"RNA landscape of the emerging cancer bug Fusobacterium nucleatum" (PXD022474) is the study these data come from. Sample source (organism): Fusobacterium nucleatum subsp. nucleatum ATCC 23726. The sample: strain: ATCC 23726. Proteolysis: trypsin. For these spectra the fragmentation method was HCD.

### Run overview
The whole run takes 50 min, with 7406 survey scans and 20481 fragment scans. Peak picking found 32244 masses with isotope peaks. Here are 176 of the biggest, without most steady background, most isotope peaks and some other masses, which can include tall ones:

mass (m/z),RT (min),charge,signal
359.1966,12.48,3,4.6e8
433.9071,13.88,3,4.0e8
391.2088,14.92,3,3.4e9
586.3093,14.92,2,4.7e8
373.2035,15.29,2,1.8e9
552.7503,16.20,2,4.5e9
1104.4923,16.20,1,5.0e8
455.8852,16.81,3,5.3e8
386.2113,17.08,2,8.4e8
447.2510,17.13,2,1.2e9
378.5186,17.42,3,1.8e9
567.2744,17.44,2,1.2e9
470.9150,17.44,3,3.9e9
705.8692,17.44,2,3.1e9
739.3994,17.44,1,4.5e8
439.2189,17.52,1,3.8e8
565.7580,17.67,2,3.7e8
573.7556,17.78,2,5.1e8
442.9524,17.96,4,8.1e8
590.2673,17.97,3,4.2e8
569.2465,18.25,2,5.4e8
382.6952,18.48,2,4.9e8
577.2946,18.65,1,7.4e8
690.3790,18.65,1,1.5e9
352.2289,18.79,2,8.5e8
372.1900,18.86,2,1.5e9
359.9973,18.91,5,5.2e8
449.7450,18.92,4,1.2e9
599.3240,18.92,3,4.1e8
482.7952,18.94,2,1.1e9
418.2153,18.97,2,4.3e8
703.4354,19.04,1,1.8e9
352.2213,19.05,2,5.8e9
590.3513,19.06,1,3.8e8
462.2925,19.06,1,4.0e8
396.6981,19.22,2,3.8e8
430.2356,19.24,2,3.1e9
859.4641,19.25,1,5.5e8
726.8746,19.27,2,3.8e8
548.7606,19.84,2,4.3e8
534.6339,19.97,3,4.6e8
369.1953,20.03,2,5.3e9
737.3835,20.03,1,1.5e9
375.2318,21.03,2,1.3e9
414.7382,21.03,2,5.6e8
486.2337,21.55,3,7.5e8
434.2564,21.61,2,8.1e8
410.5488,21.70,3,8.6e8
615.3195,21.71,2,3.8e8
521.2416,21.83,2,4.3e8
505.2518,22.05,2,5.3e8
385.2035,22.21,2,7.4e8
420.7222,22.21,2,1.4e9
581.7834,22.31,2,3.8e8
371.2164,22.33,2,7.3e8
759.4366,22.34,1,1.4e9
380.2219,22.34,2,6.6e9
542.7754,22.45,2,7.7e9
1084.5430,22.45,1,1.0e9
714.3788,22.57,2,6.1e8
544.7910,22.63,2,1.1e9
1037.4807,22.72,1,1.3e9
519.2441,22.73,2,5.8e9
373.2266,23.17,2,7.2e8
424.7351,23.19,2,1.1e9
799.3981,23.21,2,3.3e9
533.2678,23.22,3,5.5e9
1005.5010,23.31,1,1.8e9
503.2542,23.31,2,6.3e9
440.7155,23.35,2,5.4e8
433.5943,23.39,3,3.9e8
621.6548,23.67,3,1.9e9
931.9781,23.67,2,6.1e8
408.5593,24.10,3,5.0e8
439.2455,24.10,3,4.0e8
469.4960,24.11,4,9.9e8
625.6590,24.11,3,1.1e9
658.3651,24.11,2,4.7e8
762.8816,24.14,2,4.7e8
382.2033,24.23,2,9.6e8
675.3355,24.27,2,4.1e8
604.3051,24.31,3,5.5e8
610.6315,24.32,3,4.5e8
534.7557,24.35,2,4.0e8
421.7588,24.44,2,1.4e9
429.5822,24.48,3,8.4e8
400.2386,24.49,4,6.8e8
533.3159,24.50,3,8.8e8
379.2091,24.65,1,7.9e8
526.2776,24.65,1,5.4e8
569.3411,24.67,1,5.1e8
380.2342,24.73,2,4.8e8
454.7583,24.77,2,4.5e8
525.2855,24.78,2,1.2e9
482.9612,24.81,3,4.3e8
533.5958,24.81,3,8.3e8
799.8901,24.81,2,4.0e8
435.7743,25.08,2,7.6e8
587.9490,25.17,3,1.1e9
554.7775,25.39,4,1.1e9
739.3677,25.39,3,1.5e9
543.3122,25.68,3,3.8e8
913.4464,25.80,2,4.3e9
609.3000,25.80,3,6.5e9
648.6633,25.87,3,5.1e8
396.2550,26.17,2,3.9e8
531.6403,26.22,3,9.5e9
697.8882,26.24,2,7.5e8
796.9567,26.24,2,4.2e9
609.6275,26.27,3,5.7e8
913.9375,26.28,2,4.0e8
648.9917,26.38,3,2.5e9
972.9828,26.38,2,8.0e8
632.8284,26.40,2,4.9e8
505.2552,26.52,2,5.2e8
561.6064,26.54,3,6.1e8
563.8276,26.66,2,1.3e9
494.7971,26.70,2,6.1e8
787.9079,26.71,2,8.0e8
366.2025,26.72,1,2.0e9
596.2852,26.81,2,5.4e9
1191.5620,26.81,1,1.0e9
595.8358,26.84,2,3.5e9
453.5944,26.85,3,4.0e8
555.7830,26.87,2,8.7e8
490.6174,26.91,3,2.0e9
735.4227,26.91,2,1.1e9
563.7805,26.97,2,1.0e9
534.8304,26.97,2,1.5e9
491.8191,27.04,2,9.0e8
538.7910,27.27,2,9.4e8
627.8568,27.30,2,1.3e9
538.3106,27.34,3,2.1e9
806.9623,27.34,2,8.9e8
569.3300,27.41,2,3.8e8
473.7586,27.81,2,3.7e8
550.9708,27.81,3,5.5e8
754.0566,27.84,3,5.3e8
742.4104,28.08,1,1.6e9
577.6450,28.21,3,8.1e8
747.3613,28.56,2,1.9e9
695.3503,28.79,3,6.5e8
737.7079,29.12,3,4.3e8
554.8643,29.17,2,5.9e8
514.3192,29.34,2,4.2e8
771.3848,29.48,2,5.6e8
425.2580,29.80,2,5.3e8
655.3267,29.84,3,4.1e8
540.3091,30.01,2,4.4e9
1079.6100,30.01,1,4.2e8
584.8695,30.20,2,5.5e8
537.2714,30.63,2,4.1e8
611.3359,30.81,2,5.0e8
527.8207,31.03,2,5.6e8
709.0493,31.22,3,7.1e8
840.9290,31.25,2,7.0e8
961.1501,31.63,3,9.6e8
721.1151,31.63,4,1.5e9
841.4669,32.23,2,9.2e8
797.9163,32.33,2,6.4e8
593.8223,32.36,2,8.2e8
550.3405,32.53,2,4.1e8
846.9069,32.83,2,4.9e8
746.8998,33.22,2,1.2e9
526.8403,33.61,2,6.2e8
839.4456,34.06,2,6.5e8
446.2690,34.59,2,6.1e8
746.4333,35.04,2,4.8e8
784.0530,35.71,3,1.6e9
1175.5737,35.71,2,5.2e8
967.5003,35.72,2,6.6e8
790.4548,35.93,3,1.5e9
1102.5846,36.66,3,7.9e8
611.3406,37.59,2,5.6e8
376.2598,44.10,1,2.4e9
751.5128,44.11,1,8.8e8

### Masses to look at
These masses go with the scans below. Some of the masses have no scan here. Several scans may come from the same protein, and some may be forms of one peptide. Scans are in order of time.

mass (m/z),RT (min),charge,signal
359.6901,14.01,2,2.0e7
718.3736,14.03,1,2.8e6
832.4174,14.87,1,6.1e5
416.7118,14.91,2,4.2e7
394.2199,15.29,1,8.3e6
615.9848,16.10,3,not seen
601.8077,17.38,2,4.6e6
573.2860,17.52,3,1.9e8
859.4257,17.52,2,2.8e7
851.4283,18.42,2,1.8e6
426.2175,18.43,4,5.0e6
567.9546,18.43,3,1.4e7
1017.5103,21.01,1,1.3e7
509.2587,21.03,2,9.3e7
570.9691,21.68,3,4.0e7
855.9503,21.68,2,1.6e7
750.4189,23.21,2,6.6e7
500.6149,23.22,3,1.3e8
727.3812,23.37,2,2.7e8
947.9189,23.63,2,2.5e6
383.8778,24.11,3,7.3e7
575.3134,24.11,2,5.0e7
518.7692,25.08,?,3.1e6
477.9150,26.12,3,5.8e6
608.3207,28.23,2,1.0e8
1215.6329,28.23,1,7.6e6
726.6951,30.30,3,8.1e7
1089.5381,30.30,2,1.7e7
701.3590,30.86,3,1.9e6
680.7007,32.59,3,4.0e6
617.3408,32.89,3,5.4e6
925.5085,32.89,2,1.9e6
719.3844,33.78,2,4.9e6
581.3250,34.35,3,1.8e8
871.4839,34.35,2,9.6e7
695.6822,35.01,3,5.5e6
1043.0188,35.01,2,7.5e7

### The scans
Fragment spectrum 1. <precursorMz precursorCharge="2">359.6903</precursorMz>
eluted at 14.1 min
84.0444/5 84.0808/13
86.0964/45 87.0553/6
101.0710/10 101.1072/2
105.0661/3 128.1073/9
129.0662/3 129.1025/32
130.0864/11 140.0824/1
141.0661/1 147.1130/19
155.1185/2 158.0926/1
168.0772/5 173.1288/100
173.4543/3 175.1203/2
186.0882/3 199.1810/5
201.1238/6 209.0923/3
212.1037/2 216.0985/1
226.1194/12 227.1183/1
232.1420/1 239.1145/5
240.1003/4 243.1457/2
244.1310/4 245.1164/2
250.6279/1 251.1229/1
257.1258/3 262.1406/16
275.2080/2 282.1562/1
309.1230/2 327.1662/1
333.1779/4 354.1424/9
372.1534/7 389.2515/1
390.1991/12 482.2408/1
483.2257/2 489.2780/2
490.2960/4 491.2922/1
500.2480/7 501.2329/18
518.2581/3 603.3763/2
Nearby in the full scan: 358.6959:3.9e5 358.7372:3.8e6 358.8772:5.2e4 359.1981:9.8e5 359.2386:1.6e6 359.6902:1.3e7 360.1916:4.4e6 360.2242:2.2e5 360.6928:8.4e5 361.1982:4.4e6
Candidates, best first:
- SIQGADK - 90%
Protein: Cell division protein FtsZ (ftsZ, D5RBA6)
Identified fragments:
Imm-Q-NH3 84.0444
Imm-K-NH3 84.0808
Imm-L/I 86.0964
Imm-Q 101.0710
Imm-K 101.1072
int GA 129.0662
y1-H2O 129.1025
y1-NH3 130.0864
y1 147.1130
int QG-CO 158.0926
a2 173.1288
int QG 186.0882
b2 201.1238
y2-H2O 244.1310
y2-NH3 245.1164
y5-H2O++ 250.6279
int QGA 257.1258
y2 262.1406
y3 333.1779
int QGAD 372.1534
y4 390.1991
y5-H2O 500.2480
y5-NH3 501.2329
y5 518.2581

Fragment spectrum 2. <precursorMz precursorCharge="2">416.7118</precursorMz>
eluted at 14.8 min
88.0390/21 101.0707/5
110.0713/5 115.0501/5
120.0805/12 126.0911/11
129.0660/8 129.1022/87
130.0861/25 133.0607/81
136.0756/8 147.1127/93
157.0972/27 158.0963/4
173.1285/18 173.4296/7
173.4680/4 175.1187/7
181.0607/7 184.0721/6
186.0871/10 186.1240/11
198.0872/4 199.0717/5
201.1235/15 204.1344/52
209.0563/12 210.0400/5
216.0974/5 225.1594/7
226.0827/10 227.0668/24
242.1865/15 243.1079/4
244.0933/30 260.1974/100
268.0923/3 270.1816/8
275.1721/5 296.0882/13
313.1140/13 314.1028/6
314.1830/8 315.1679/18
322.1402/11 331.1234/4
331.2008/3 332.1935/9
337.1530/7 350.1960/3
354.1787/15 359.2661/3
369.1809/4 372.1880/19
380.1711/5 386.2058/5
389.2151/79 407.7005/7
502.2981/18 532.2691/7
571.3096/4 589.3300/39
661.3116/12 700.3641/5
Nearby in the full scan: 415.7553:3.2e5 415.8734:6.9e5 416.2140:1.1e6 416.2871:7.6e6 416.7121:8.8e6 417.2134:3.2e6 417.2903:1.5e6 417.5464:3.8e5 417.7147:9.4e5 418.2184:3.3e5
Candidates, best first:
- DQSIGQGK - 99%
Protein: Protein RecA (recA, Q8RFY0)
Identified fragments:
a1 88.0390
Imm-Q 101.0707
y1-H2O 129.1022
y1-NH3 130.0861
y1 147.1127
int SI-CO 173.1285
int GQ 186.0871
y2-H2O 186.1240
int SI 201.1235
y2 204.1344
a2 216.0974
b2-H2O 226.0827
b2-NH3 227.0668
int GQG 243.1079
b2 244.0933
b3-H2O 313.1140
y3-H2O 314.1830
y3-NH3 315.1679
b3 331.1234
y3 332.1935
y7-H2O++ 350.1960
y4-NH3 372.1880
int QSIG 386.2058
y4 389.2151
y5 502.2981
y6 589.3300
y7-NH3 700.3641

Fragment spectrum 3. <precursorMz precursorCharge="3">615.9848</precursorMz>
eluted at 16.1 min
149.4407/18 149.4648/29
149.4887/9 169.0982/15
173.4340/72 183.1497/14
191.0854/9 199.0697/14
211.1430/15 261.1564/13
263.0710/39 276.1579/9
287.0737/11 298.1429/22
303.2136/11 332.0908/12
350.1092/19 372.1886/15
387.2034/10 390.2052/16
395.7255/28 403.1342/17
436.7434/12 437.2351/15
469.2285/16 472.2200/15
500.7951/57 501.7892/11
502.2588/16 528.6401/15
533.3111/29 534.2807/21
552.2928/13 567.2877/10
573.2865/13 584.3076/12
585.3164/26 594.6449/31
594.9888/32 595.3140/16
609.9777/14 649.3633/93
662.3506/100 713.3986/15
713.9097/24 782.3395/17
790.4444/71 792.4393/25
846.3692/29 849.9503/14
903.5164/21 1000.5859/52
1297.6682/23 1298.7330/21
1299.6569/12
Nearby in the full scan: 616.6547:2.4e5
Candidates, best first:
- M[Oxidation]DSAKPAEPLKETERK - 99%
Protein: Cell division protein FtsZ (ftsZ, D5RBA6)
Identified fragments:
int PA 169.0982
int PL-CO 183.1497
int PL 211.1430
b2 263.0710
int PAE 298.1429
y2 303.2136
b3-H2O 332.0908
y6++ 395.7255
b4-H2O 403.1342
b9++ 472.2200
y8++ 500.7951
y4 533.3111
parent-H2O+++ 609.9777
y11++ 649.3633
y5 662.3506
y12++ 713.3986
y6 790.4444
y14++ 792.4393
b8 846.3692
y15++ 849.9503
y7 903.5164
y8 1000.5859

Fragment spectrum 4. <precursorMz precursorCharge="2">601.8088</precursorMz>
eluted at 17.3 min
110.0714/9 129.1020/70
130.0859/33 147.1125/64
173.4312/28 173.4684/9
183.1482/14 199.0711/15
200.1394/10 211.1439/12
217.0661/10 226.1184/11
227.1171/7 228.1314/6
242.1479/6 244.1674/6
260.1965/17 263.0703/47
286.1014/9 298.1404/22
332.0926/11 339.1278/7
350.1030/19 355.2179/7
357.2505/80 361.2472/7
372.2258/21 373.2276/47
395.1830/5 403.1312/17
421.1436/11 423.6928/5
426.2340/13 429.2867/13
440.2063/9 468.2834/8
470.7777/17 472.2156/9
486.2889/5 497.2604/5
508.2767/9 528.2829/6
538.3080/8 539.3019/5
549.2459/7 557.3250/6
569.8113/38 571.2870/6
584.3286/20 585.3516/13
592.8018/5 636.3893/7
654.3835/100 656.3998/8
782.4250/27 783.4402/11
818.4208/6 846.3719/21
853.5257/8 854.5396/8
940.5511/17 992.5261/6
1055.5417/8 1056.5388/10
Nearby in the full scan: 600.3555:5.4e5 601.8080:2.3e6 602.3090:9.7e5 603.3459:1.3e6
Relative to scan 3, the neutral mass is about 643.33 Da lighter. The peaks in common include that scan's b2, b8 and b9++. Moved by the same mass, divided by the ion's charge: scan 3's y6 to 147.1125 (y1 here), y8 to 357.2505 (y3 here), y14++ to 470.7777 (y9++ here), y15++ to 528.2829 (y10++ here).
Candidates, best first:
- M[Oxidation]DSAKPAEPLK - 99%
Protein: Cell division protein FtsZ (ftsZ, D5RBA6)
Identified fragments:
y1-H2O 129.1020
y1-NH3 130.0859
y1 147.1125
int PL-CO 183.1482
b2-CH4SO 199.0711
int AK 200.1394
int PL 211.1439
y2 260.1965
b2 263.0703
b3-CH4SO 286.1014
int PAE 298.1404
b3-H2O 332.0926
b3 350.1030
y3 357.2505
b4-H2O 403.1312
b4 421.1436
b8++ 423.6928
int KPAE 426.2340
y4-H2O 468.2834
y9++ 470.7777
b9++ 472.2156
y4 486.2889
int PAEPL 508.2767
y10++ 528.2829
y5 557.3250
parent-CH4SO++ 569.8113
parent-H2O++ 592.8018
y6 654.3835
b8 846.3719
y8 853.5257
y9 940.5511

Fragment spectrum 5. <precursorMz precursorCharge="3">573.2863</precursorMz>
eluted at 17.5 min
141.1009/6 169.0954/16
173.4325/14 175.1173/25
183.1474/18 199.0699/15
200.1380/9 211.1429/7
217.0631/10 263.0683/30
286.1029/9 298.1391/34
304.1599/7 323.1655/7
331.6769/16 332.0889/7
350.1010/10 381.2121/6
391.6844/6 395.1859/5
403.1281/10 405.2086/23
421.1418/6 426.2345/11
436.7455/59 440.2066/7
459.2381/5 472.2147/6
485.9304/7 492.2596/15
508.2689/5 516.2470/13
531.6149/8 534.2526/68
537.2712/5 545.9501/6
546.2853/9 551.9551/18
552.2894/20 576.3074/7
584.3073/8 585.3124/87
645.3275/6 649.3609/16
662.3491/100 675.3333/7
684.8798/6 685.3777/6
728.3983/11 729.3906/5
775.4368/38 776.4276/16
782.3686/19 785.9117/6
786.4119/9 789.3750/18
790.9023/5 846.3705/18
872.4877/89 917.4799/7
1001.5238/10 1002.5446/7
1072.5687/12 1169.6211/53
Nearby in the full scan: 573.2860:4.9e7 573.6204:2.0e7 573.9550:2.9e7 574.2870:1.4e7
Relative to scan 3, the neutral mass is about 128.10 Da lighter. The peaks in common include that scan's b2, b8 and b9++. Moved by the same mass, divided by the ion's charge: that scan's y2 to 175.1173 (y1 here), y4 to 405.2086 (y3 here), y5 to 534.2526 (y4 here), y6 to 662.3491 (y5 here), y6++ to 331.6769 (y5++ here).
Candidates, best first:
- M[Oxidation]DSAKPAEPLKETER - 99%
Protein: Cell division protein FtsZ (ftsZ, D5RBA6)
Identified fragments:
y1 175.1173
b2-CH4SO 199.0699
int AK 200.1380
int PL 211.1429
b2 263.0683
b3-CH4SO 286.1029
int PAE 298.1391
y2 304.1599
y5-NH3++ 323.1655
y5++ 331.6769
b3-H2O 332.0889
b3 350.1010
b4-H2O 403.1281
y3 405.2086
b4 421.1418
int KPAE 426.2345
y7++ 436.7455
b9++ 472.2147
y13+++ 485.9304
y8-H2O++ 492.2596
y4-H2O 516.2470
y4 534.2526
parent-CH4SO+++ 551.9551
parent-CH4SO+++ M+1 552.2894
y10-H2O++ 576.3074
y10++ 585.3124
y5-NH3 645.3275
y11++ 649.3609
y5 662.3491
y12++ 684.8798
y12++ M+1 685.3777
y13++ 728.3983
y6 775.4368
b8-CH4SO 782.3686
y14++ 785.9117
y14++ M+1 786.4119
b8 846.3705
y7 872.4877
y8 1001.5238
y9 1072.5687
y10 1169.6211

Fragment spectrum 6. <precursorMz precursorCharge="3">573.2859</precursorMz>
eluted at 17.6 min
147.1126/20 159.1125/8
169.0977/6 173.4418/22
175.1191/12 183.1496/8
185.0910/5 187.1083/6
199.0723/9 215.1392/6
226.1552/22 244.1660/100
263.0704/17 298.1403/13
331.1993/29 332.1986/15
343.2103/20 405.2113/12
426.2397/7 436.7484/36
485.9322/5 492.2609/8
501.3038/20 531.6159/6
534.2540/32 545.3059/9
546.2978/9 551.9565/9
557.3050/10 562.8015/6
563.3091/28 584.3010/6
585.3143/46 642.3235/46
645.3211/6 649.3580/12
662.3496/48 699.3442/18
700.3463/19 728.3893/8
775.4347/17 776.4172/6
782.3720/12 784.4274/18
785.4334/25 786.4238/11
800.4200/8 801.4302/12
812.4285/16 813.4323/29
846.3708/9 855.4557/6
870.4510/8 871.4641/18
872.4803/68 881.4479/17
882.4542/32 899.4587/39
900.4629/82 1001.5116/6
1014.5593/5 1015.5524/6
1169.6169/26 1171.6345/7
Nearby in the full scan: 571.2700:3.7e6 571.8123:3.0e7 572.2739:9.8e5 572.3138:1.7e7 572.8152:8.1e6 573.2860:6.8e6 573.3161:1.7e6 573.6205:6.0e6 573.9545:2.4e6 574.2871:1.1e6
The same precursor as scan 5 and at about the same time. The peaks in common include that scan's y6, y7, y7++, y10, y10++, y11++, y13++ and y13+++.
Candidates, best first:
- M[Oxidation]DSAKPAEPLKETER - 99%
Protein: Cell division protein FtsZ (ftsZ, D5RBA6)
Identified fragments:
y1 175.1191
b2-CH4SO 199.0723
b2 263.0704
int PAE 298.1403
y3 405.2113
int KPAE 426.2397
y7++ 436.7484
y13+++ 485.9322
y8-H2O++ 492.2609
y4 534.2540
parent-CH4SO+++ 551.9565
y10++ 585.3143
y5-NH3 645.3211
y11++ 649.3580
y5 662.3496
b13-NH3++ 699.3442
y13++ 728.3893
y6 775.4347
b8-CH4SO 782.3720
b8 846.3708
y7-NH3 855.4557
y7 872.4803
y10 1169.6169

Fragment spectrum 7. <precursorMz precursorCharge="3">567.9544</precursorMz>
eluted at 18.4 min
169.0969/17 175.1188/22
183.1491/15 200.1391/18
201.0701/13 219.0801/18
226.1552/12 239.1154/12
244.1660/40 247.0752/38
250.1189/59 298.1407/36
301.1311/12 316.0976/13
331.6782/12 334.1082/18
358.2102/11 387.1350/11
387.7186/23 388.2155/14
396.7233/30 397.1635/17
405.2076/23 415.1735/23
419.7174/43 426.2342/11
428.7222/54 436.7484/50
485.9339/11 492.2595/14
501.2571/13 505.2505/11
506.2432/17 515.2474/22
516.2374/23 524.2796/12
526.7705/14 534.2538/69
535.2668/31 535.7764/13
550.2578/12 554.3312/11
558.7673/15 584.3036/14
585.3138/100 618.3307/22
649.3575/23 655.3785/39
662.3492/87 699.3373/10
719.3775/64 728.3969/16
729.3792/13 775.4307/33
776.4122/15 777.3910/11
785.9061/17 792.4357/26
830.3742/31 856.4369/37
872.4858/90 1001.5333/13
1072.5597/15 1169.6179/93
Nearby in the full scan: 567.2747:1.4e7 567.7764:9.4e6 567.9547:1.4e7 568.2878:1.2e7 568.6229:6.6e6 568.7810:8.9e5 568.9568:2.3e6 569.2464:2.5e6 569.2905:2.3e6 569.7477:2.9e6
Relative to scan 6, the neutral mass is about 15.99 Da lighter. Shared peaks include scan 6's y6, y7, y7++, y10, y10++, y11++, y13++ and y13+++. Shifted by that mass: that scan's b2 to 247.0752, b8 to 830.3742.
Candidates, best first:
- MDSAKPAEPLKETER - 99%
Protein: Cell division protein FtsZ (ftsZ, D5RBA6)
Identified fragments:
int PA 169.0969
y1 175.1188
int AK 200.1391
a2 219.0801
int KP 226.1552
b2 247.0752
int PAE 298.1407
b3-H2O 316.0976
y5++ 331.6782
b3 334.1082
b4-H2O 387.1350
y6++ 388.2155
y3 405.2076
int KPAE 426.2342
y7++ 436.7484
y13+++ 485.9339
y8-H2O++ 492.2595
y4-H2O 516.2374
y4 534.2538
y10++ 585.3138
y11++ 649.3575
y5 662.3492
y13++ 728.3969
y6 775.4307
y14-NH3++ 777.3910
y14++ 785.9061
b8 830.3742
y7 872.4858
y8 1001.5333
y9 1072.5597
y10 1169.6179
Likely interfering peptide: NYHTLM[Oxidation]NPK (2+, m/z 567.27): y2 244.1660, y3 358.2102, b3 415.1735, y5 618.3307, y6 719.3775, y7 856.4369

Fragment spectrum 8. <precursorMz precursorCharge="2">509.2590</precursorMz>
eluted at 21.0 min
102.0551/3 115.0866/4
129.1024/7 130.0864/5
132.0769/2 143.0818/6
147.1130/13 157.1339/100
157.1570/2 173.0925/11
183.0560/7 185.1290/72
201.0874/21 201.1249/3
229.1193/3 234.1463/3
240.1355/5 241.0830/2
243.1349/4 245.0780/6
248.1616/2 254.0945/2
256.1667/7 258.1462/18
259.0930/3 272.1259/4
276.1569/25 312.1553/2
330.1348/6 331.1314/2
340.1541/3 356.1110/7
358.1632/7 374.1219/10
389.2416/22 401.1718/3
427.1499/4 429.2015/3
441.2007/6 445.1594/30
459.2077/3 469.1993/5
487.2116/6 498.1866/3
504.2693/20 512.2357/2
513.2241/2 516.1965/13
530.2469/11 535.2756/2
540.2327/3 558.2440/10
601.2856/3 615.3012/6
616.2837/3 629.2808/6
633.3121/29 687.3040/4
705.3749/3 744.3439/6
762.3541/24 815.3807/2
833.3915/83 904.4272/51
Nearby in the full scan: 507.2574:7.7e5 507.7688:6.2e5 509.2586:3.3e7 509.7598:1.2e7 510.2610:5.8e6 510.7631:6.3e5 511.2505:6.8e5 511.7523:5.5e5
Candidates, best first:
- LAAEEDIEK - 99%
Protein: Cell division protein FtsZ (ftsZ, D5RBA6)
Identified fragments:
Imm-E 102.0551
int AA-CO 115.0866
y1-H2O 129.1024
y1-NH3 130.0864
int AA 143.0818
y1 147.1130
a2 157.1339
int AE-CO 173.0925
b2 185.1290
int AE 201.0874
int DI-CO 201.1249
int DI 229.1193
int EE-H2O 241.0830
int IE 243.1349
int ED 245.0780
b3 256.1667
y2-H2O 258.1462
int EE 259.0930
int AAE 272.1259
y2 276.1569
int EDI-H2O 340.1541
int EED-H2O 356.1110
int EDI 358.1632
int EED 374.1219
y3 389.2416
int AAEE 401.1718
int AEED 445.1594
y4 504.2693
a6 601.2856
y5-H2O 615.3012
y5-NH3 616.2837
b6 629.2808
y5 633.3121
y6-H2O 744.3439
y6 762.3541
y7-H2O 815.3807
y7 833.3915
y8 904.4272

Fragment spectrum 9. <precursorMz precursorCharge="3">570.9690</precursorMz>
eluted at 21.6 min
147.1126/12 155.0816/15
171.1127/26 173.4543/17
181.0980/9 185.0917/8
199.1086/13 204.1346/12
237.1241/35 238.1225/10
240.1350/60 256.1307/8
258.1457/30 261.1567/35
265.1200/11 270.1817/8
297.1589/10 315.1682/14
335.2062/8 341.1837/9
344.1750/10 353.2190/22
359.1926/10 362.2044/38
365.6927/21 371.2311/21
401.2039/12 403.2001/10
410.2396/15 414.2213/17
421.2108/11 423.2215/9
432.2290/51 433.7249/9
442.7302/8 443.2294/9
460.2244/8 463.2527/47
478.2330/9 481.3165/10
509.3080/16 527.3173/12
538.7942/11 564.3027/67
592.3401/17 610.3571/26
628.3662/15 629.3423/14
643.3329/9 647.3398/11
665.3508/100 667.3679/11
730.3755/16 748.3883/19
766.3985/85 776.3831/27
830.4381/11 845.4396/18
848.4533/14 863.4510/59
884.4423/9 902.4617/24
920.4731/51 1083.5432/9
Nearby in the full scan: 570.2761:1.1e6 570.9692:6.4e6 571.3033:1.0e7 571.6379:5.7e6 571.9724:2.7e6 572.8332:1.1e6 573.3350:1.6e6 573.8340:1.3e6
Candidates, best first:
- EKIGVTYGPTTTTTGGK - 99%
Protein: Protein RecA (recA, Q8RFY0)
Identified fragments:
y1 147.1126
int GP 155.0816
int IG 171.1127
int PT-H2O 181.0980
int PT 199.1086
y2 204.1346
int TY-CO 237.1241
b2-H2O 240.1350
int GPT 256.1307
b2 258.1457
y3 261.1567
int TY 265.1200
int IGV 270.1817
b3-H2O 353.2190
y4 362.2044
b3 371.2311
int PTTT 401.2039
b4-H2O 410.2396
int GVTY 421.2108
y9-H2O++ 423.2215
y9++ 432.2290
y5 463.2527
b5-H2O 509.3080
b5 527.3173
y6 564.3027
b6-H2O 610.3571
b6 628.3662
y7-H2O 647.3398
y7 665.3508
y8-H2O 748.3883
y8 766.3985
b8-H2O 830.4381
y9-H2O 845.4396
b8 848.4533
y9 863.4510
y10-H2O 902.4617
y10 920.4731
y11 1083.5432

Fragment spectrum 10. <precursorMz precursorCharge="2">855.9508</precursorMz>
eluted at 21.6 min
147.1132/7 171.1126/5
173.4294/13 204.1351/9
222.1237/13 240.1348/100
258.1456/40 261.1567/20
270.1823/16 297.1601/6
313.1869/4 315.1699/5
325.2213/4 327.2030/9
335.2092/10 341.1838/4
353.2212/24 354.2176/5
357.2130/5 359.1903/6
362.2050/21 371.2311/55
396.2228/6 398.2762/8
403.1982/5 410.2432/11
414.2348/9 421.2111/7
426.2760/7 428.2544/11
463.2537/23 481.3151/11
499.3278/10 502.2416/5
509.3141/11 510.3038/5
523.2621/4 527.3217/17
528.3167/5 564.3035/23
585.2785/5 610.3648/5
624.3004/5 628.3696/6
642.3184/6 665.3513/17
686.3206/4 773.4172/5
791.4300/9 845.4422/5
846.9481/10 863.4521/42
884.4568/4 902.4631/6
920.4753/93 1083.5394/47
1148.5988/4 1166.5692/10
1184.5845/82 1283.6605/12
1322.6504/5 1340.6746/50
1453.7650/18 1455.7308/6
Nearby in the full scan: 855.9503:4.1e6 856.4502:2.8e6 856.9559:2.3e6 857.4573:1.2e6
The same neutral mass as scan 9, at another charge and at about the same time. The peaks in common include that scan's y3, y4, y5, y6, y7, y9, y10 and y11.
Candidates, best first:
- EKIGVTYGPTTTTTGGK - 99%
Protein: Protein RecA (recA, Q8RFY0)
Identified fragments:
y1 147.1132
int IG 171.1126
y2 204.1351
b2-H2O 240.1348
b2 258.1456
y3 261.1567
int IGV 270.1823
b3-H2O 353.2212
y4 362.2050
b3 371.2311
int KIGV 398.2762
b4-H2O 410.2432
int GVTY 421.2111
b4 428.2544
y5 463.2537
a5 499.3278
b5-H2O 509.3141
b5 527.3217
y6 564.3035
b6-H2O 610.3648
b6 628.3696
y7 665.3513
b7-H2O 773.4172
b7 791.4300
y9-H2O 845.4422
parent-H2O++ 846.9481
y9 863.4521
y10-H2O 902.4631
y10 920.4753
y11 1083.5394
y12-H2O 1166.5692
y12 1184.5845
y13 1283.6605
y14 1340.6746
y15 1453.7650

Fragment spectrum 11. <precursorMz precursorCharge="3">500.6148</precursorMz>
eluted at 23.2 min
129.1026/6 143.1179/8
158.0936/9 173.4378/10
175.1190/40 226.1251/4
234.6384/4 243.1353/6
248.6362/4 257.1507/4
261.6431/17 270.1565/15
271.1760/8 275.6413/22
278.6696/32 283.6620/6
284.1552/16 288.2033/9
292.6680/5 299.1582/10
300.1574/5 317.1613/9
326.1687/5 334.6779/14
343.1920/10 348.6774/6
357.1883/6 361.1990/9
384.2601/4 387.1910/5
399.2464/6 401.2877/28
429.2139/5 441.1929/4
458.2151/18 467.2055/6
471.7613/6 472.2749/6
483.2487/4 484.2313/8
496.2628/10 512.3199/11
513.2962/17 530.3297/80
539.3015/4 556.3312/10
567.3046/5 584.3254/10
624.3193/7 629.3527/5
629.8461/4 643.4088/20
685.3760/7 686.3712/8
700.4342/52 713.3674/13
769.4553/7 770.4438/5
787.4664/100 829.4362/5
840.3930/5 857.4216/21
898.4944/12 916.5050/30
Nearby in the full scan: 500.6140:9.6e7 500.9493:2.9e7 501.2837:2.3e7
Candidates, best first:
- RKNNAESGIELLR - 99%
Protein: Cell division protein FtsZ (ftsZ, D5RBA6)
Identified fragments:
y1-NH3 158.0936
y1 175.1190
int IE 243.1353
b4-NH3++ 248.6362
b4++ 257.1507
y2-NH3 271.1760
b5-H2O++ 283.6620
b5-NH3++ 284.1552
y2 288.2033
b5++ 292.6680
int GIE 300.1574
b6-NH3++ 348.6774
b6++ 357.1883
y3-NH3 384.2601
b3 399.2464
y3 401.2877
b8++ 429.2139
b4-NH3 496.2628
y4-H2O 512.3199
y4 530.3297
a5 556.3312
b5-NH3 567.3046
b5 584.3254
y5 643.4088
a6 685.3760
y6 700.4342
b6 713.3674
y7-H2O 769.4553
y7-NH3 770.4438
y7 787.4664
b8-NH3 840.3930
b8 857.4216
y8-H2O 898.4944
y8 916.5050

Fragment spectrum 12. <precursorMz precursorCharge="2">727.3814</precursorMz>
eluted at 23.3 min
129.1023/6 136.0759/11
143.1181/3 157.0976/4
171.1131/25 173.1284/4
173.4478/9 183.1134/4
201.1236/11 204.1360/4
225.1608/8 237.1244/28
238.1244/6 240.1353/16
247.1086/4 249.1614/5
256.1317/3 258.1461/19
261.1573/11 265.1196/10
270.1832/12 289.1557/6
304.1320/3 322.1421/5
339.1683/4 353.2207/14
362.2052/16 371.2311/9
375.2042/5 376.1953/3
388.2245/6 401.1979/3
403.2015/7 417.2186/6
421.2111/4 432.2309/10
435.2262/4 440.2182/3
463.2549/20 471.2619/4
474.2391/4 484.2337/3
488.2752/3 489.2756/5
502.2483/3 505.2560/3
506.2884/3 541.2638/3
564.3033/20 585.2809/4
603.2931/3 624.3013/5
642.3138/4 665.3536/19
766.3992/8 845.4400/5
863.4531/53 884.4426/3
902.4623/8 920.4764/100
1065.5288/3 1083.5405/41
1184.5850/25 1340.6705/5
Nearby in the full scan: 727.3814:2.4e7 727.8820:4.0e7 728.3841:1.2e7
Relative to scan 9, the neutral mass is about 257.14 Da lighter. Recurring here: that scan's y5, y6, y7, y8, y9, y9++, y10 and y11. Moved by the same mass: that scan's b5 to 270.1832 (b3 here), b6 to 371.2311 (b4 here).
Candidates, best first:
- IGVTYGPTTTTTGGK - 99%
Protein: Protein RecA (recA, Q8RFY0)
Identified fragments:
y1-H2O 129.1023
Imm-Y 136.0759
a2 143.1181
int GV 157.0976
b2 171.1131
int VT-CO 173.1284
int VT-H2O 183.1134
int VT 201.1236
y2 204.1360
int TY-CO 237.1244
int GVT-H2O 240.1353
int TY-H2O 247.1086
int GPT 256.1317
int GVT 258.1461
y3 261.1573
int TY 265.1196
b3 270.1832
int TYG-H2O 304.1320
int TYG 322.1421
b4-H2O 353.2207
y4 362.2052
b4 371.2311
int GVTY 421.2111
y9++ 432.2309
y5 463.2549
y6 564.3033
y7 665.3536
y8 766.3992
y9-H2O 845.4400
y9 863.4531
y10-H2O 902.4623
y10 920.4764
y11-H2O 1065.5288
y11 1083.5405
y12 1184.5850
y14 1340.6705

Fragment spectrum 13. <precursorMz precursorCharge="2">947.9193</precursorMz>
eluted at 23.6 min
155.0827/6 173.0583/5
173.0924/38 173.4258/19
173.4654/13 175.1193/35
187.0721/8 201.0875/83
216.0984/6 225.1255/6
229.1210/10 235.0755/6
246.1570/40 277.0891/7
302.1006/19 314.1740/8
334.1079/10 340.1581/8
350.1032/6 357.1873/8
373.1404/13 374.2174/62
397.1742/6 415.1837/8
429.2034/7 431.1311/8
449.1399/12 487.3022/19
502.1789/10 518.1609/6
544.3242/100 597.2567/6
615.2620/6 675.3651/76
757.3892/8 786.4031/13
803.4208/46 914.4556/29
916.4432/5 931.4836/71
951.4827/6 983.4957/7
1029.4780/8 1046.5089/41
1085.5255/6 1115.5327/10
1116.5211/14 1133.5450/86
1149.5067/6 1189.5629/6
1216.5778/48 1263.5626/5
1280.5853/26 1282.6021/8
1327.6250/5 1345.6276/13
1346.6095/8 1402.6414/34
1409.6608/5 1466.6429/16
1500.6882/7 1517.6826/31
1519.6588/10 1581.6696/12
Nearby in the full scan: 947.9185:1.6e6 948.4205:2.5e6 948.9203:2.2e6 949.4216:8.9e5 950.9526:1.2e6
Candidates, best first:
- AEIDGEM[Oxidation]SDQQMGLQAR - 99%
Protein: Protein RecA (recA, Q8RFY0)
Identified fragments:
int DG 173.0583
a2 173.0924
y1 175.1193
int GE 187.0721
b2 201.0875
int ID 229.1210
int M[Oxidation]S 235.0755
y2 246.1570
int EM[Oxidation] 277.0891
int DGE 302.1006
b3 314.1740
int GEM[Oxidation] 334.1079
int M[Oxidation]SD 350.1032
y3-NH3 357.1873
y3 374.2174
int EIDG 415.1837
b4 429.2034
int DGEM[Oxidation] 449.1399
y4 487.3022
y5 544.3242
b6-H2O 597.2567
b6 615.2620
y6 675.3651
y7-NH3 786.4031
y7 803.4208
y8-NH3 914.4556
y8 931.4836
y9-NH3 1029.4780
y9 1046.5089
y10-H2O 1115.5327
y10-NH3 1116.5211
y10 1133.5450
y11-CH4SO 1216.5778
y11-NH3 1263.5626
y11 1280.5853
y12-CH4SO 1345.6276
y13-CH4SO 1402.6414
y13 1466.6429
y14-CH4SO 1517.6826
y14 1581.6696

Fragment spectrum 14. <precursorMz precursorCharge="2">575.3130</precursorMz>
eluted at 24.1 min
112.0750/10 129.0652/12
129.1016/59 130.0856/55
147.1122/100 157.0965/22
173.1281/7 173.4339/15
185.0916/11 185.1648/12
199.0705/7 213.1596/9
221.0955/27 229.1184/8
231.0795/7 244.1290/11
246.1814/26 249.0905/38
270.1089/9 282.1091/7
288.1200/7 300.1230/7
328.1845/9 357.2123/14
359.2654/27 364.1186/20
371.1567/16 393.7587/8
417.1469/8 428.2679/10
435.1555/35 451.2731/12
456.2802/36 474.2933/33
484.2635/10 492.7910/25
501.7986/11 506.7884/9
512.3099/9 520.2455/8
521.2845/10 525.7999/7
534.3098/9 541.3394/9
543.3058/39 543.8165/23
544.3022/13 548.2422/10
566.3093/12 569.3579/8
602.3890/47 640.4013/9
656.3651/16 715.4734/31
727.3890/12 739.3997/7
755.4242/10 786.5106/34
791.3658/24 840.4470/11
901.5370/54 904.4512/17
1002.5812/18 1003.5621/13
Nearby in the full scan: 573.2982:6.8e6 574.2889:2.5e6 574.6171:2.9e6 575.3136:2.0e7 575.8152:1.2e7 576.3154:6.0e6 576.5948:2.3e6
Candidates, best first:
- M[Oxidation]TDAIKDLVK - 99%
Protein: Cell division protein FtsZ (ftsZ, D5RBA6)
Identified fragments:
y1-H2O 129.1016
y1-NH3 130.0856
y1 147.1122
b2-CH4SO 185.0916
int LV-CO 185.1648
int LV 213.1596
a2 221.0955
int DL 229.1184
b2-H2O 231.0795
int KD 244.1290
y2 246.1814
b2 249.0905
int TDA-H2O 270.1089
int TDA 288.1200
int IKD 357.2123
y3 359.2654
b3 364.1186
b4-CH4SO 371.1567
y7++ 393.7587
b4-H2O 417.1469
b4 435.1555
y8++ 451.2731
y4-H2O 456.2802
y4 474.2933
y9-H2O++ 492.7910
y9++ 501.7986
a5 520.2455
b5 548.2422
parent-H2O++ 566.3093
y5 602.3890
y6 715.4734
y7 786.5106
b7 791.3658
b8-CH4SO 840.4470
y8 901.5370
b8 904.4512
y9 1002.5812

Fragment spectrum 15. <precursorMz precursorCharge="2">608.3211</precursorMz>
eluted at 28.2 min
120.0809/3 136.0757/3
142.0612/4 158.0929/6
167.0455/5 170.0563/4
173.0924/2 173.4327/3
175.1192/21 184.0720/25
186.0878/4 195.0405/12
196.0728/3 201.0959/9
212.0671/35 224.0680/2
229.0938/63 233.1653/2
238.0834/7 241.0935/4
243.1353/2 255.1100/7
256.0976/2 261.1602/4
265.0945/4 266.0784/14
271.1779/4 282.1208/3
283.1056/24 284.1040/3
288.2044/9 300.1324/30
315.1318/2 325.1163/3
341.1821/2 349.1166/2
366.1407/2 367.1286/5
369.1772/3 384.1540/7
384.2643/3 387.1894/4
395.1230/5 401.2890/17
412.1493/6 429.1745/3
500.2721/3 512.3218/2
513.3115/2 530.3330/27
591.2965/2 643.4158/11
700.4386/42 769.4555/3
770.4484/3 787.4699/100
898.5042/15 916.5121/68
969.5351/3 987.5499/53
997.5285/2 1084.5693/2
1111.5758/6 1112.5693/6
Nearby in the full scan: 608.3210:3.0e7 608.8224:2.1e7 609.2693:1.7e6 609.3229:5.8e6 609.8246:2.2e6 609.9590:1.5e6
Compared with scan 11, this peptide measures about 284.19 Da lighter. Shared peaks include scan 11's y1, y2, y3, y4, y5, y6, y7 and y8. Shifted by that mass: that scan's b5 to 300.1324 (b3 here), b6 to 429.1745 (b4 here).
Candidates, best first:
- NNAESGIELLR - 99%
Protein: Cell division protein FtsZ (ftsZ, D5RBA6)
Identified fragments:
y1-NH3 158.0929
y1 175.1192
int NA 186.0878
a2 201.0959
b2-NH3 212.0671
b2 229.0938
int IE 243.1353
y2-NH3 271.1779
b3-H2O 282.1208
b3-NH3 283.1056
y2 288.2044
b3 300.1324
int NAE 315.1318
y3-NH3 384.2643
int ESGI 387.1894
y3 401.2890
b4-NH3 412.1493
b4 429.1745
y4-H2O 512.3218
y4 530.3330
y5 643.4158
y6 700.4386
y7-H2O 769.4555
y7-NH3 770.4484
y7 787.4699
y8-H2O 898.5042
y8 916.5121
y9-H2O 969.5351
y9 987.5499
y10-NH3 1084.5693

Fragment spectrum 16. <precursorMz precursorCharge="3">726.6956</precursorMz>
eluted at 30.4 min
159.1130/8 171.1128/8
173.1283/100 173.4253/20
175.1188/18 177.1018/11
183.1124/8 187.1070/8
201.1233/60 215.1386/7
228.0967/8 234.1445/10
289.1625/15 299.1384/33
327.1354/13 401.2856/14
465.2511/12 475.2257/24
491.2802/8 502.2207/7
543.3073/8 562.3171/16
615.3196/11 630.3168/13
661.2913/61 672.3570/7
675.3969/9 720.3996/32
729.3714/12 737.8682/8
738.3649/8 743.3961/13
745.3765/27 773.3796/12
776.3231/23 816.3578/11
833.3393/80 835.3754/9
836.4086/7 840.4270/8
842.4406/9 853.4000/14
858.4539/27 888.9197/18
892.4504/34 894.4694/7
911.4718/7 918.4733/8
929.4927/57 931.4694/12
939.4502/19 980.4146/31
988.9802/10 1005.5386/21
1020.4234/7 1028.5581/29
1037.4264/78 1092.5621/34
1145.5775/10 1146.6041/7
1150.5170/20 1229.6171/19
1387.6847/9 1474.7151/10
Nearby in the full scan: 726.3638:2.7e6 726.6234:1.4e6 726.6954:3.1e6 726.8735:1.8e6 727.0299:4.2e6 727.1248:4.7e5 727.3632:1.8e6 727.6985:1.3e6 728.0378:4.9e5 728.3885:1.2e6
Candidates, best first:
- SVLKDSDIAVLGFGDGEGENR - 99%
Protein: Cell division protein FtsZ (ftsZ, D5RBA6)
Identified fragments:
a2 159.1130
int AV 171.1128
y1 175.1188
b2 187.1070
y2 289.1625
b9++ 465.2511
y4 475.2257
b5 543.3073
b11-H2O++ 562.3171
y6 661.2913
b7 745.3765
y7 776.3231
y8 833.3393
b8 858.4539
b9-H2O 911.4718
b9 929.4927
y9 980.4146
b10 1028.5581
y10 1037.4264
y11 1150.5170

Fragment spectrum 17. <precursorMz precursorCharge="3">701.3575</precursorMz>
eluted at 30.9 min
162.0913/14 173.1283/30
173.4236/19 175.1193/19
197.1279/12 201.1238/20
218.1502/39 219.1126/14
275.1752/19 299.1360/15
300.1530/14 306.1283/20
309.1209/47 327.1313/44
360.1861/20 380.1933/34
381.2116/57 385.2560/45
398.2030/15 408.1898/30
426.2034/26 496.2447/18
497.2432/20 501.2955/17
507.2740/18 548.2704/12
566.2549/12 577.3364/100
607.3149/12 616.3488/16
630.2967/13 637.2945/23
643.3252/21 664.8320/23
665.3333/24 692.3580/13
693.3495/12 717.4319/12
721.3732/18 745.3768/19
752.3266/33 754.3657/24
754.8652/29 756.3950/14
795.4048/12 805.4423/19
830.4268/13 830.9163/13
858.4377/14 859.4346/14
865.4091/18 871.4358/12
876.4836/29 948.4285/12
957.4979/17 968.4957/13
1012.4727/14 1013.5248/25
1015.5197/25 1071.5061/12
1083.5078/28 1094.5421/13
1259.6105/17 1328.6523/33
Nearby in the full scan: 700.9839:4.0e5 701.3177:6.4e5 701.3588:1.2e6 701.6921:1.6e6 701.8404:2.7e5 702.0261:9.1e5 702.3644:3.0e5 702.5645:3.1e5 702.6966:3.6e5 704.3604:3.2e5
Candidates, best first:
- QGGTVAFIDAEHALDPVYAK - 99%
Protein: Protein RecA (recA, Q8RFY0)
Identified fragments:
int PV 197.1279
y2-NH3 201.1238
y2 218.1502
int AF 219.1126
int IDA 300.1530
b4-NH3 327.1313
y3 381.2116
b5-NH3 426.2034
b6-H2O 496.2447
b6-NH3 497.2432
y9++ 507.2740
y5 577.3364
y11++ 607.3149
b7-H2O 643.3252
y12++ 664.8320
y12++ M+1 665.3333
y6 692.3580
y13++ 721.3732
b15-H2O++ 754.3657
b15-NH3++ 754.8652
b8-H2O 756.3950
y7 805.4423
y15++ 830.4268
b9-H2O 871.4358
y8 876.4836
y9 1013.5248
b11-H2O 1071.5061
y12 1328.6523

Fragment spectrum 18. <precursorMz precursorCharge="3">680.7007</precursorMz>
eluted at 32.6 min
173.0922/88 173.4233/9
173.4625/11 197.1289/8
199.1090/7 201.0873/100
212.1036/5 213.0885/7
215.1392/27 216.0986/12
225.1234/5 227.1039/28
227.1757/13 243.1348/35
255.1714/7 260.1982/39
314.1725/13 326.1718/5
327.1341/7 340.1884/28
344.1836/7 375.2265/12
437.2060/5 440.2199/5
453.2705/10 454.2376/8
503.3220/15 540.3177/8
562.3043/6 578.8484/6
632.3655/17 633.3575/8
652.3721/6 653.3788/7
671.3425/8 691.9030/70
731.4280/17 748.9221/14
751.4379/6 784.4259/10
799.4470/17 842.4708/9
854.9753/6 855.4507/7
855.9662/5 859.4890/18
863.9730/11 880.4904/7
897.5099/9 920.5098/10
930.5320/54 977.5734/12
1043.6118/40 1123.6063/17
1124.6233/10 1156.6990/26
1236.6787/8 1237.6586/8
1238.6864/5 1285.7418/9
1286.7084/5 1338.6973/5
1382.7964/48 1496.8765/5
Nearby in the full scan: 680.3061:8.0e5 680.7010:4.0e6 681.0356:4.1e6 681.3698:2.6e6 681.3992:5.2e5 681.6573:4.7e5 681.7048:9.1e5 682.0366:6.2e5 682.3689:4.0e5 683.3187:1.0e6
Candidates, best first:
- AELETNPELLAQVEKDLK - 99%
Protein: a variant or close relative of Protein RecA (recA, Q8RFY0)
Identified fragments:
a2 173.0922
int PE-CO 199.1090
b2 201.0873
int NP 212.1036
int EL-CO 215.1392
int TN 216.0986
int EL-H2O 225.1234
int PE 227.1039
int LL 227.1757
int EL 243.1348
y2 260.1982
b3 314.1725
int LET-H2O 326.1718
int PEL 340.1884
int LET 344.1836
y3 375.2265
int PELL 453.2705
y4 503.3220
y10++ 578.8484
y5 632.3655
int PELLAQ 652.3721
y12++ 691.9030
y6 731.4280
y13++ 748.9221
y14++ 799.4470
y7-NH3 842.4708
y15-NH3++ 855.4507
y7 859.4890
y15++ 863.9730
y16++ 920.5098
y8 930.5320
y9 1043.6118
y10 1156.6990
y11 1285.7418
y12 1382.7964

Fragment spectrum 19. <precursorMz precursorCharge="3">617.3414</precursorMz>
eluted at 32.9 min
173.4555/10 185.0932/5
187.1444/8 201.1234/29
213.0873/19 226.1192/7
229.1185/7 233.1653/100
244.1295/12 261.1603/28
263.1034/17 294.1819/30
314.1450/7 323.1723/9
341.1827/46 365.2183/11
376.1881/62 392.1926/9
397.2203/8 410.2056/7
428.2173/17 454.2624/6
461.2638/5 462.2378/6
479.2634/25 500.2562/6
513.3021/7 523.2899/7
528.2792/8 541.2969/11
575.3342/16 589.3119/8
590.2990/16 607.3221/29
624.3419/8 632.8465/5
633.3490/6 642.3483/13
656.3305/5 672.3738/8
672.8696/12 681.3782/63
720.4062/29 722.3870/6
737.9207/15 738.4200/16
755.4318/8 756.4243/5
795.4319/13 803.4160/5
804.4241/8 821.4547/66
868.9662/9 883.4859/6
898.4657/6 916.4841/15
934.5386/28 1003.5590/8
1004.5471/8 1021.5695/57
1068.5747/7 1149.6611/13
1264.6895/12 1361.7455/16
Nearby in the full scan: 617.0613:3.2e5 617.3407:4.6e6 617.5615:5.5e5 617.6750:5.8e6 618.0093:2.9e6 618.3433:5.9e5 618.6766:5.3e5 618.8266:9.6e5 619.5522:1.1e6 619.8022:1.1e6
Candidates, best first:
- LFDLPDKSITLQNAFK - 99%
Protein: Cell division protein FtsZ (ftsZ, D5RBA6)
Identified fragments:
int PD-CO 185.0932
int SI 201.1234
int PD 213.0873
int DL 229.1185
a2 233.1653
int DK 244.1295
b2 261.1603
int FD 263.1034
y2 294.1819
int QNA 314.1450
int PDK 341.1827
y3 365.2183
b3 376.1881
int PDKS 428.2173
y4-NH3 462.2378
y4 479.2634
int PDKSI 541.2969
y10++ 575.3342
y5-NH3 590.2990
y5 607.3221
y11-NH3++ 624.3419
y11++ 632.8465
y11++ M+1 633.3490
int PDKSIT 642.3483
y12-H2O++ 672.3738
y12-NH3++ 672.8696
y12++ 681.3782
y6 720.4062
y13++ 737.9207
y13++ M+1 738.4200
y14++ 795.4319
y7-NH3 804.4241
y7 821.4547
y15++ 868.9662
b8-H2O 898.4657
b8 916.4841
y8 934.5386
y9-H2O 1003.5590
y9-NH3 1004.5471
y9 1021.5695
y10 1149.6611
y11 1264.6895
y12 1361.7455

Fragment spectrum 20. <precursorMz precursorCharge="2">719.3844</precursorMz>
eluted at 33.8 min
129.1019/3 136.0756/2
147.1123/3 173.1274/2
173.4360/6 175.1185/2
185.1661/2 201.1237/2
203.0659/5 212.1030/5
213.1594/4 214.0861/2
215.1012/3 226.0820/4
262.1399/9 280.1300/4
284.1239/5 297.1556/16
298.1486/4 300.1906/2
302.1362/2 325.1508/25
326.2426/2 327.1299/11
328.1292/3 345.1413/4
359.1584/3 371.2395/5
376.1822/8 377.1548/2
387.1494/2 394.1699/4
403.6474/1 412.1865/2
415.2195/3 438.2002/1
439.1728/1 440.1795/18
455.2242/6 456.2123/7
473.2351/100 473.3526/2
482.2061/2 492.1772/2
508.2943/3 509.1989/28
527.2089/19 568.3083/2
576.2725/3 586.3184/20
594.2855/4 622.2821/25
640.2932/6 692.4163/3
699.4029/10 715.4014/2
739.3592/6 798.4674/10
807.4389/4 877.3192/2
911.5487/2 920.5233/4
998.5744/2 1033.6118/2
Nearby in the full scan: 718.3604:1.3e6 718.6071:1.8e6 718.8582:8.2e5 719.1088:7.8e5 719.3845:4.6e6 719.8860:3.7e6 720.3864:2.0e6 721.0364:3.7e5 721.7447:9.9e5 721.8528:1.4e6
Candidates, best first:
- [Gln->pyro-Glu]-QNVDSLVIIPNDK - 99%
Protein: Cell division protein FtsZ (ftsZ, D5RBA6)
Identified fragments:
y1-H2O 129.1019
y1 147.1123
int SL-CO 173.1274
int LV-CO 185.1661
int SL 201.1237
int DS 203.0659
int PN 212.1030
int LV 213.1594
int VD 215.1012
b2 226.0820
y2 262.1399
int VDS-H2O 284.1239
a3 297.1556
int SLV 300.1906
int VDS 302.1362
b3 325.1508
int LVI 326.2426
int PND 327.1299
y3-NH3 359.1584
y3 376.1822
int VDSL 415.2195
b4 440.1795
y4-H2O 455.2242
y4-NH3 456.2123
y4 473.2351
b5-H2O 509.1989
b5 527.2089
y5-H2O 568.3083
y5 586.3184
b6-H2O 622.2821
b6 640.2932
y6 699.4029
b7 739.3592
y7 798.4674
y8 911.5487

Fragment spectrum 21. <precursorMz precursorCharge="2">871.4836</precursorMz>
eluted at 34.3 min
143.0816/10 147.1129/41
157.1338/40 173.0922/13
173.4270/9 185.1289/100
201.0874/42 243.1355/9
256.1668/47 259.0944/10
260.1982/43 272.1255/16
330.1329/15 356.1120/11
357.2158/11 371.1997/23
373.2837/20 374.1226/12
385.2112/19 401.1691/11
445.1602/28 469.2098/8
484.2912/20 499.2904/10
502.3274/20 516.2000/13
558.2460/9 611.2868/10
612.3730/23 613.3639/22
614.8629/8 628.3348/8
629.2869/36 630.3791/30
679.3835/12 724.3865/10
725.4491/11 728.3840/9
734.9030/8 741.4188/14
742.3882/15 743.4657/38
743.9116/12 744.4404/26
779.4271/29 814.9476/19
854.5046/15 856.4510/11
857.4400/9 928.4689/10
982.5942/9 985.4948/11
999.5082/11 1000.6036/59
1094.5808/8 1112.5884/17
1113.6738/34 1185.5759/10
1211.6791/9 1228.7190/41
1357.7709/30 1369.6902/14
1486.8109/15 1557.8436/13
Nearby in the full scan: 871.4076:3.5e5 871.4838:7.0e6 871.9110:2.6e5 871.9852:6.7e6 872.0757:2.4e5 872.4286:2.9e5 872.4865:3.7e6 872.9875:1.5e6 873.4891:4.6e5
Relative to scan 8, the neutral mass is about 724.45 Da heavier. The peaks in common include scan 8's b2, b3, b6 and y1. Shifted by that mass: that scan's y2 to 1000.6036 (y8 here), y3 to 1113.6738 (y9 here), y4 to 1228.7190 (y10 here), y5 to 1357.7709 (y11 here), y6 to 1486.8109 (y12 here).
Candidates, best first:
- LAAEEDIEKIQELLK - 99%
Protein: Cell division protein FtsZ (ftsZ, D5RBA6)
Identified fragments:
int AA 143.0816
y1 147.1129
a2 157.1338
int AE-CO 173.0922
b2 185.1289
int AE 201.0874
int IE 243.1355
b3 256.1668
int EE 259.0944
y2 260.1982
int AAE 272.1255
int AEE 330.1329
int EED-H2O 356.1120
a4 357.2158
y3 373.2837
int EED 374.1226
b4 385.2112
int AAEE 401.1691
int AEED 445.1602
int EKIQ 499.2904
y4 502.3274
y5-H2O 612.3730
y5-NH3 613.3639
y10++ 614.8629
b6 629.2869
y5 630.3791
y11++ 679.3835
y6-H2O 725.4491
y12-H2O++ 734.9030
y6 743.4657
y12++ 743.9116
y13++ 779.4271
y14++ 814.9476
y8-H2O 982.5942
b9 999.5082
y8 1000.6036
b10-H2O 1094.5808
b10 1112.5884
y9 1113.6738
y10-NH3 1211.6791
y10 1228.7190
y11 1357.7709
b12 1369.6902
y12 1486.8109
y13 1557.8436

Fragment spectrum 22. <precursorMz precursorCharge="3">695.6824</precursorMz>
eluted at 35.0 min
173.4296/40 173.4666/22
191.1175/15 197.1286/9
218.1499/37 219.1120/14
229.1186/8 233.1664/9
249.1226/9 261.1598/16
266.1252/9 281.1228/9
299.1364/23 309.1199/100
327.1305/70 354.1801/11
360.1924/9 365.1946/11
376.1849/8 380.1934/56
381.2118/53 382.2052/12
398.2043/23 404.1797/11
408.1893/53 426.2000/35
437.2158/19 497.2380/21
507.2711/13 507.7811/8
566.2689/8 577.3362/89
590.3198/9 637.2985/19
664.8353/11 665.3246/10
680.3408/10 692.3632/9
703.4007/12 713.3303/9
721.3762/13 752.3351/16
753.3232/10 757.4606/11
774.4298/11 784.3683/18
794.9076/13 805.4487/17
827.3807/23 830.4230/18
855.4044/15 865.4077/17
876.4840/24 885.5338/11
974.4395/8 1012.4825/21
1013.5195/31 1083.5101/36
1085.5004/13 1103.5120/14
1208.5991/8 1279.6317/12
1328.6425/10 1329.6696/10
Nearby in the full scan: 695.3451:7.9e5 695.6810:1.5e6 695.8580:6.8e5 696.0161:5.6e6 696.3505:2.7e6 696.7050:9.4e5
Compared with scan 17, the neutral mass is about 17.03 Da lighter. The peaks in common include scan 17's y6, y7, y8, y9++, y12, y12++, y13++ and y15++.
Candidates, best first:
- [Gln->pyro-Glu]-QGGTVAFIDAEHALDPVYAK - 99%
Protein: Protein RecA (recA, Q8RFY0)
Identified fragments:
int AF-CO 191.1175
int PV 197.1286
y2 218.1499
int AF 219.1120
int ID 229.1186
int FI-CO 233.1664
int FI 261.1598
a4 299.1364
b4-H2O 309.1199
b4 327.1305
int PVY 360.1924
int FID 376.1849
y3 381.2118
a5 398.2043
b5-H2O 408.1893
b5 426.2000
int HALD 437.2158
b6 497.2380
y9++ 507.2711
y5 577.3362
y12++ 664.8353
y6 692.3632
y13++ 721.3762
y14++ 794.9076
y7 805.4487
y15++ 830.4230
y8 876.4840
y12 1328.6425

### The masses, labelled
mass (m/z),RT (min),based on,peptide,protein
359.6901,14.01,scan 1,SIQGADK,ftsZ
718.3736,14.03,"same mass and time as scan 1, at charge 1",SIQGADK,ftsZ
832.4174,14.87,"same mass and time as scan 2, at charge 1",DQSIGQGK,recA
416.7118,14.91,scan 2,DQSIGQGK,recA
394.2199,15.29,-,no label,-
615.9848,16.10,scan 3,M[Oxidation]DSAKPAEPLKETERK,ftsZ
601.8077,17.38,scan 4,M[Oxidation]DSAKPAEPLK,ftsZ
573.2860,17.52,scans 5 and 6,M[Oxidation]DSAKPAEPLKETER,ftsZ
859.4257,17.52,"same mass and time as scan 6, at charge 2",M[Oxidation]DSAKPAEPLKETER,ftsZ
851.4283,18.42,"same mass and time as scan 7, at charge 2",MDSAKPAEPLKETER,ftsZ
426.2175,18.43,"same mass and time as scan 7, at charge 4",MDSAKPAEPLKETER,ftsZ
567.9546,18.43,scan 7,MDSAKPAEPLKETER,ftsZ
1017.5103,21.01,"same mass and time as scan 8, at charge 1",LAAEEDIEK,ftsZ
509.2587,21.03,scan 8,LAAEEDIEK,ftsZ
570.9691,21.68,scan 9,EKIGVTYGPTTTTTGGK,recA
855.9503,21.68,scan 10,EKIGVTYGPTTTTTGGK,recA
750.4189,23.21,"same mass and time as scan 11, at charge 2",RKNNAESGIELLR,ftsZ
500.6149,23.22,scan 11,RKNNAESGIELLR,ftsZ
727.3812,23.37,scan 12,IGVTYGPTTTTTGGK,recA
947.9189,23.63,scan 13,AEIDGEM[Oxidation]SDQQMGLQAR,recA
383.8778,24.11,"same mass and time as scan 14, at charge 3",M[Oxidation]TDAIKDLVK,ftsZ
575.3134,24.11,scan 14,M[Oxidation]TDAIKDLVK,ftsZ
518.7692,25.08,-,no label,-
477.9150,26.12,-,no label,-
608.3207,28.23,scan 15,NNAESGIELLR,ftsZ
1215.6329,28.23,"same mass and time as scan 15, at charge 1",NNAESGIELLR,ftsZ
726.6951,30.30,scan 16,SVLKDSDIAVLGFGDGEGENR,ftsZ
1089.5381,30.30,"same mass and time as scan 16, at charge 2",SVLKDSDIAVLGFGDGEGENR,ftsZ
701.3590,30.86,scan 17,QGGTVAFIDAEHALDPVYAK,recA
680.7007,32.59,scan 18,AELETNPELLAQVEKDLK,a variant or close relative of recA
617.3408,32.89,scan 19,LFDLPDKSITLQNAFK,ftsZ
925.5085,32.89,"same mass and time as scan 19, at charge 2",LFDLPDKSITLQNAFK,ftsZ
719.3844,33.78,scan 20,[Gln->pyro-Glu]-QNVDSLVIIPNDK,ftsZ
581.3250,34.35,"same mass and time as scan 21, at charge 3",LAAEEDIEKIQELLK,ftsZ
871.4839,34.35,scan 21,LAAEEDIEKIQELLK,ftsZ
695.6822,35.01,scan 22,[Gln->pyro-Glu]-QGGTVAFIDAEHALDPVYAK,recA
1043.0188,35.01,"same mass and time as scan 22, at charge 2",[Gln->pyro-Glu]-QGGTVAFIDAEHALDPVYAK,recA

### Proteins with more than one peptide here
- Scans 1, 3, 4, 5, 6, 7, 8, 11, 14, 15, 16, 19, 20 and 21: 12 peptides of Cell division protein FtsZ (ftsZ, D5RBA6). These scans cover residues 1-10, 77-91, 140-181, 213-233, 250-256 and 327-342 of its 360 residues.
- Scans 2, 9, 10, 12, 13, 17, 18 and 22: 6 peptides of Protein RecA (recA, Q8RFY0) or of its close relatives.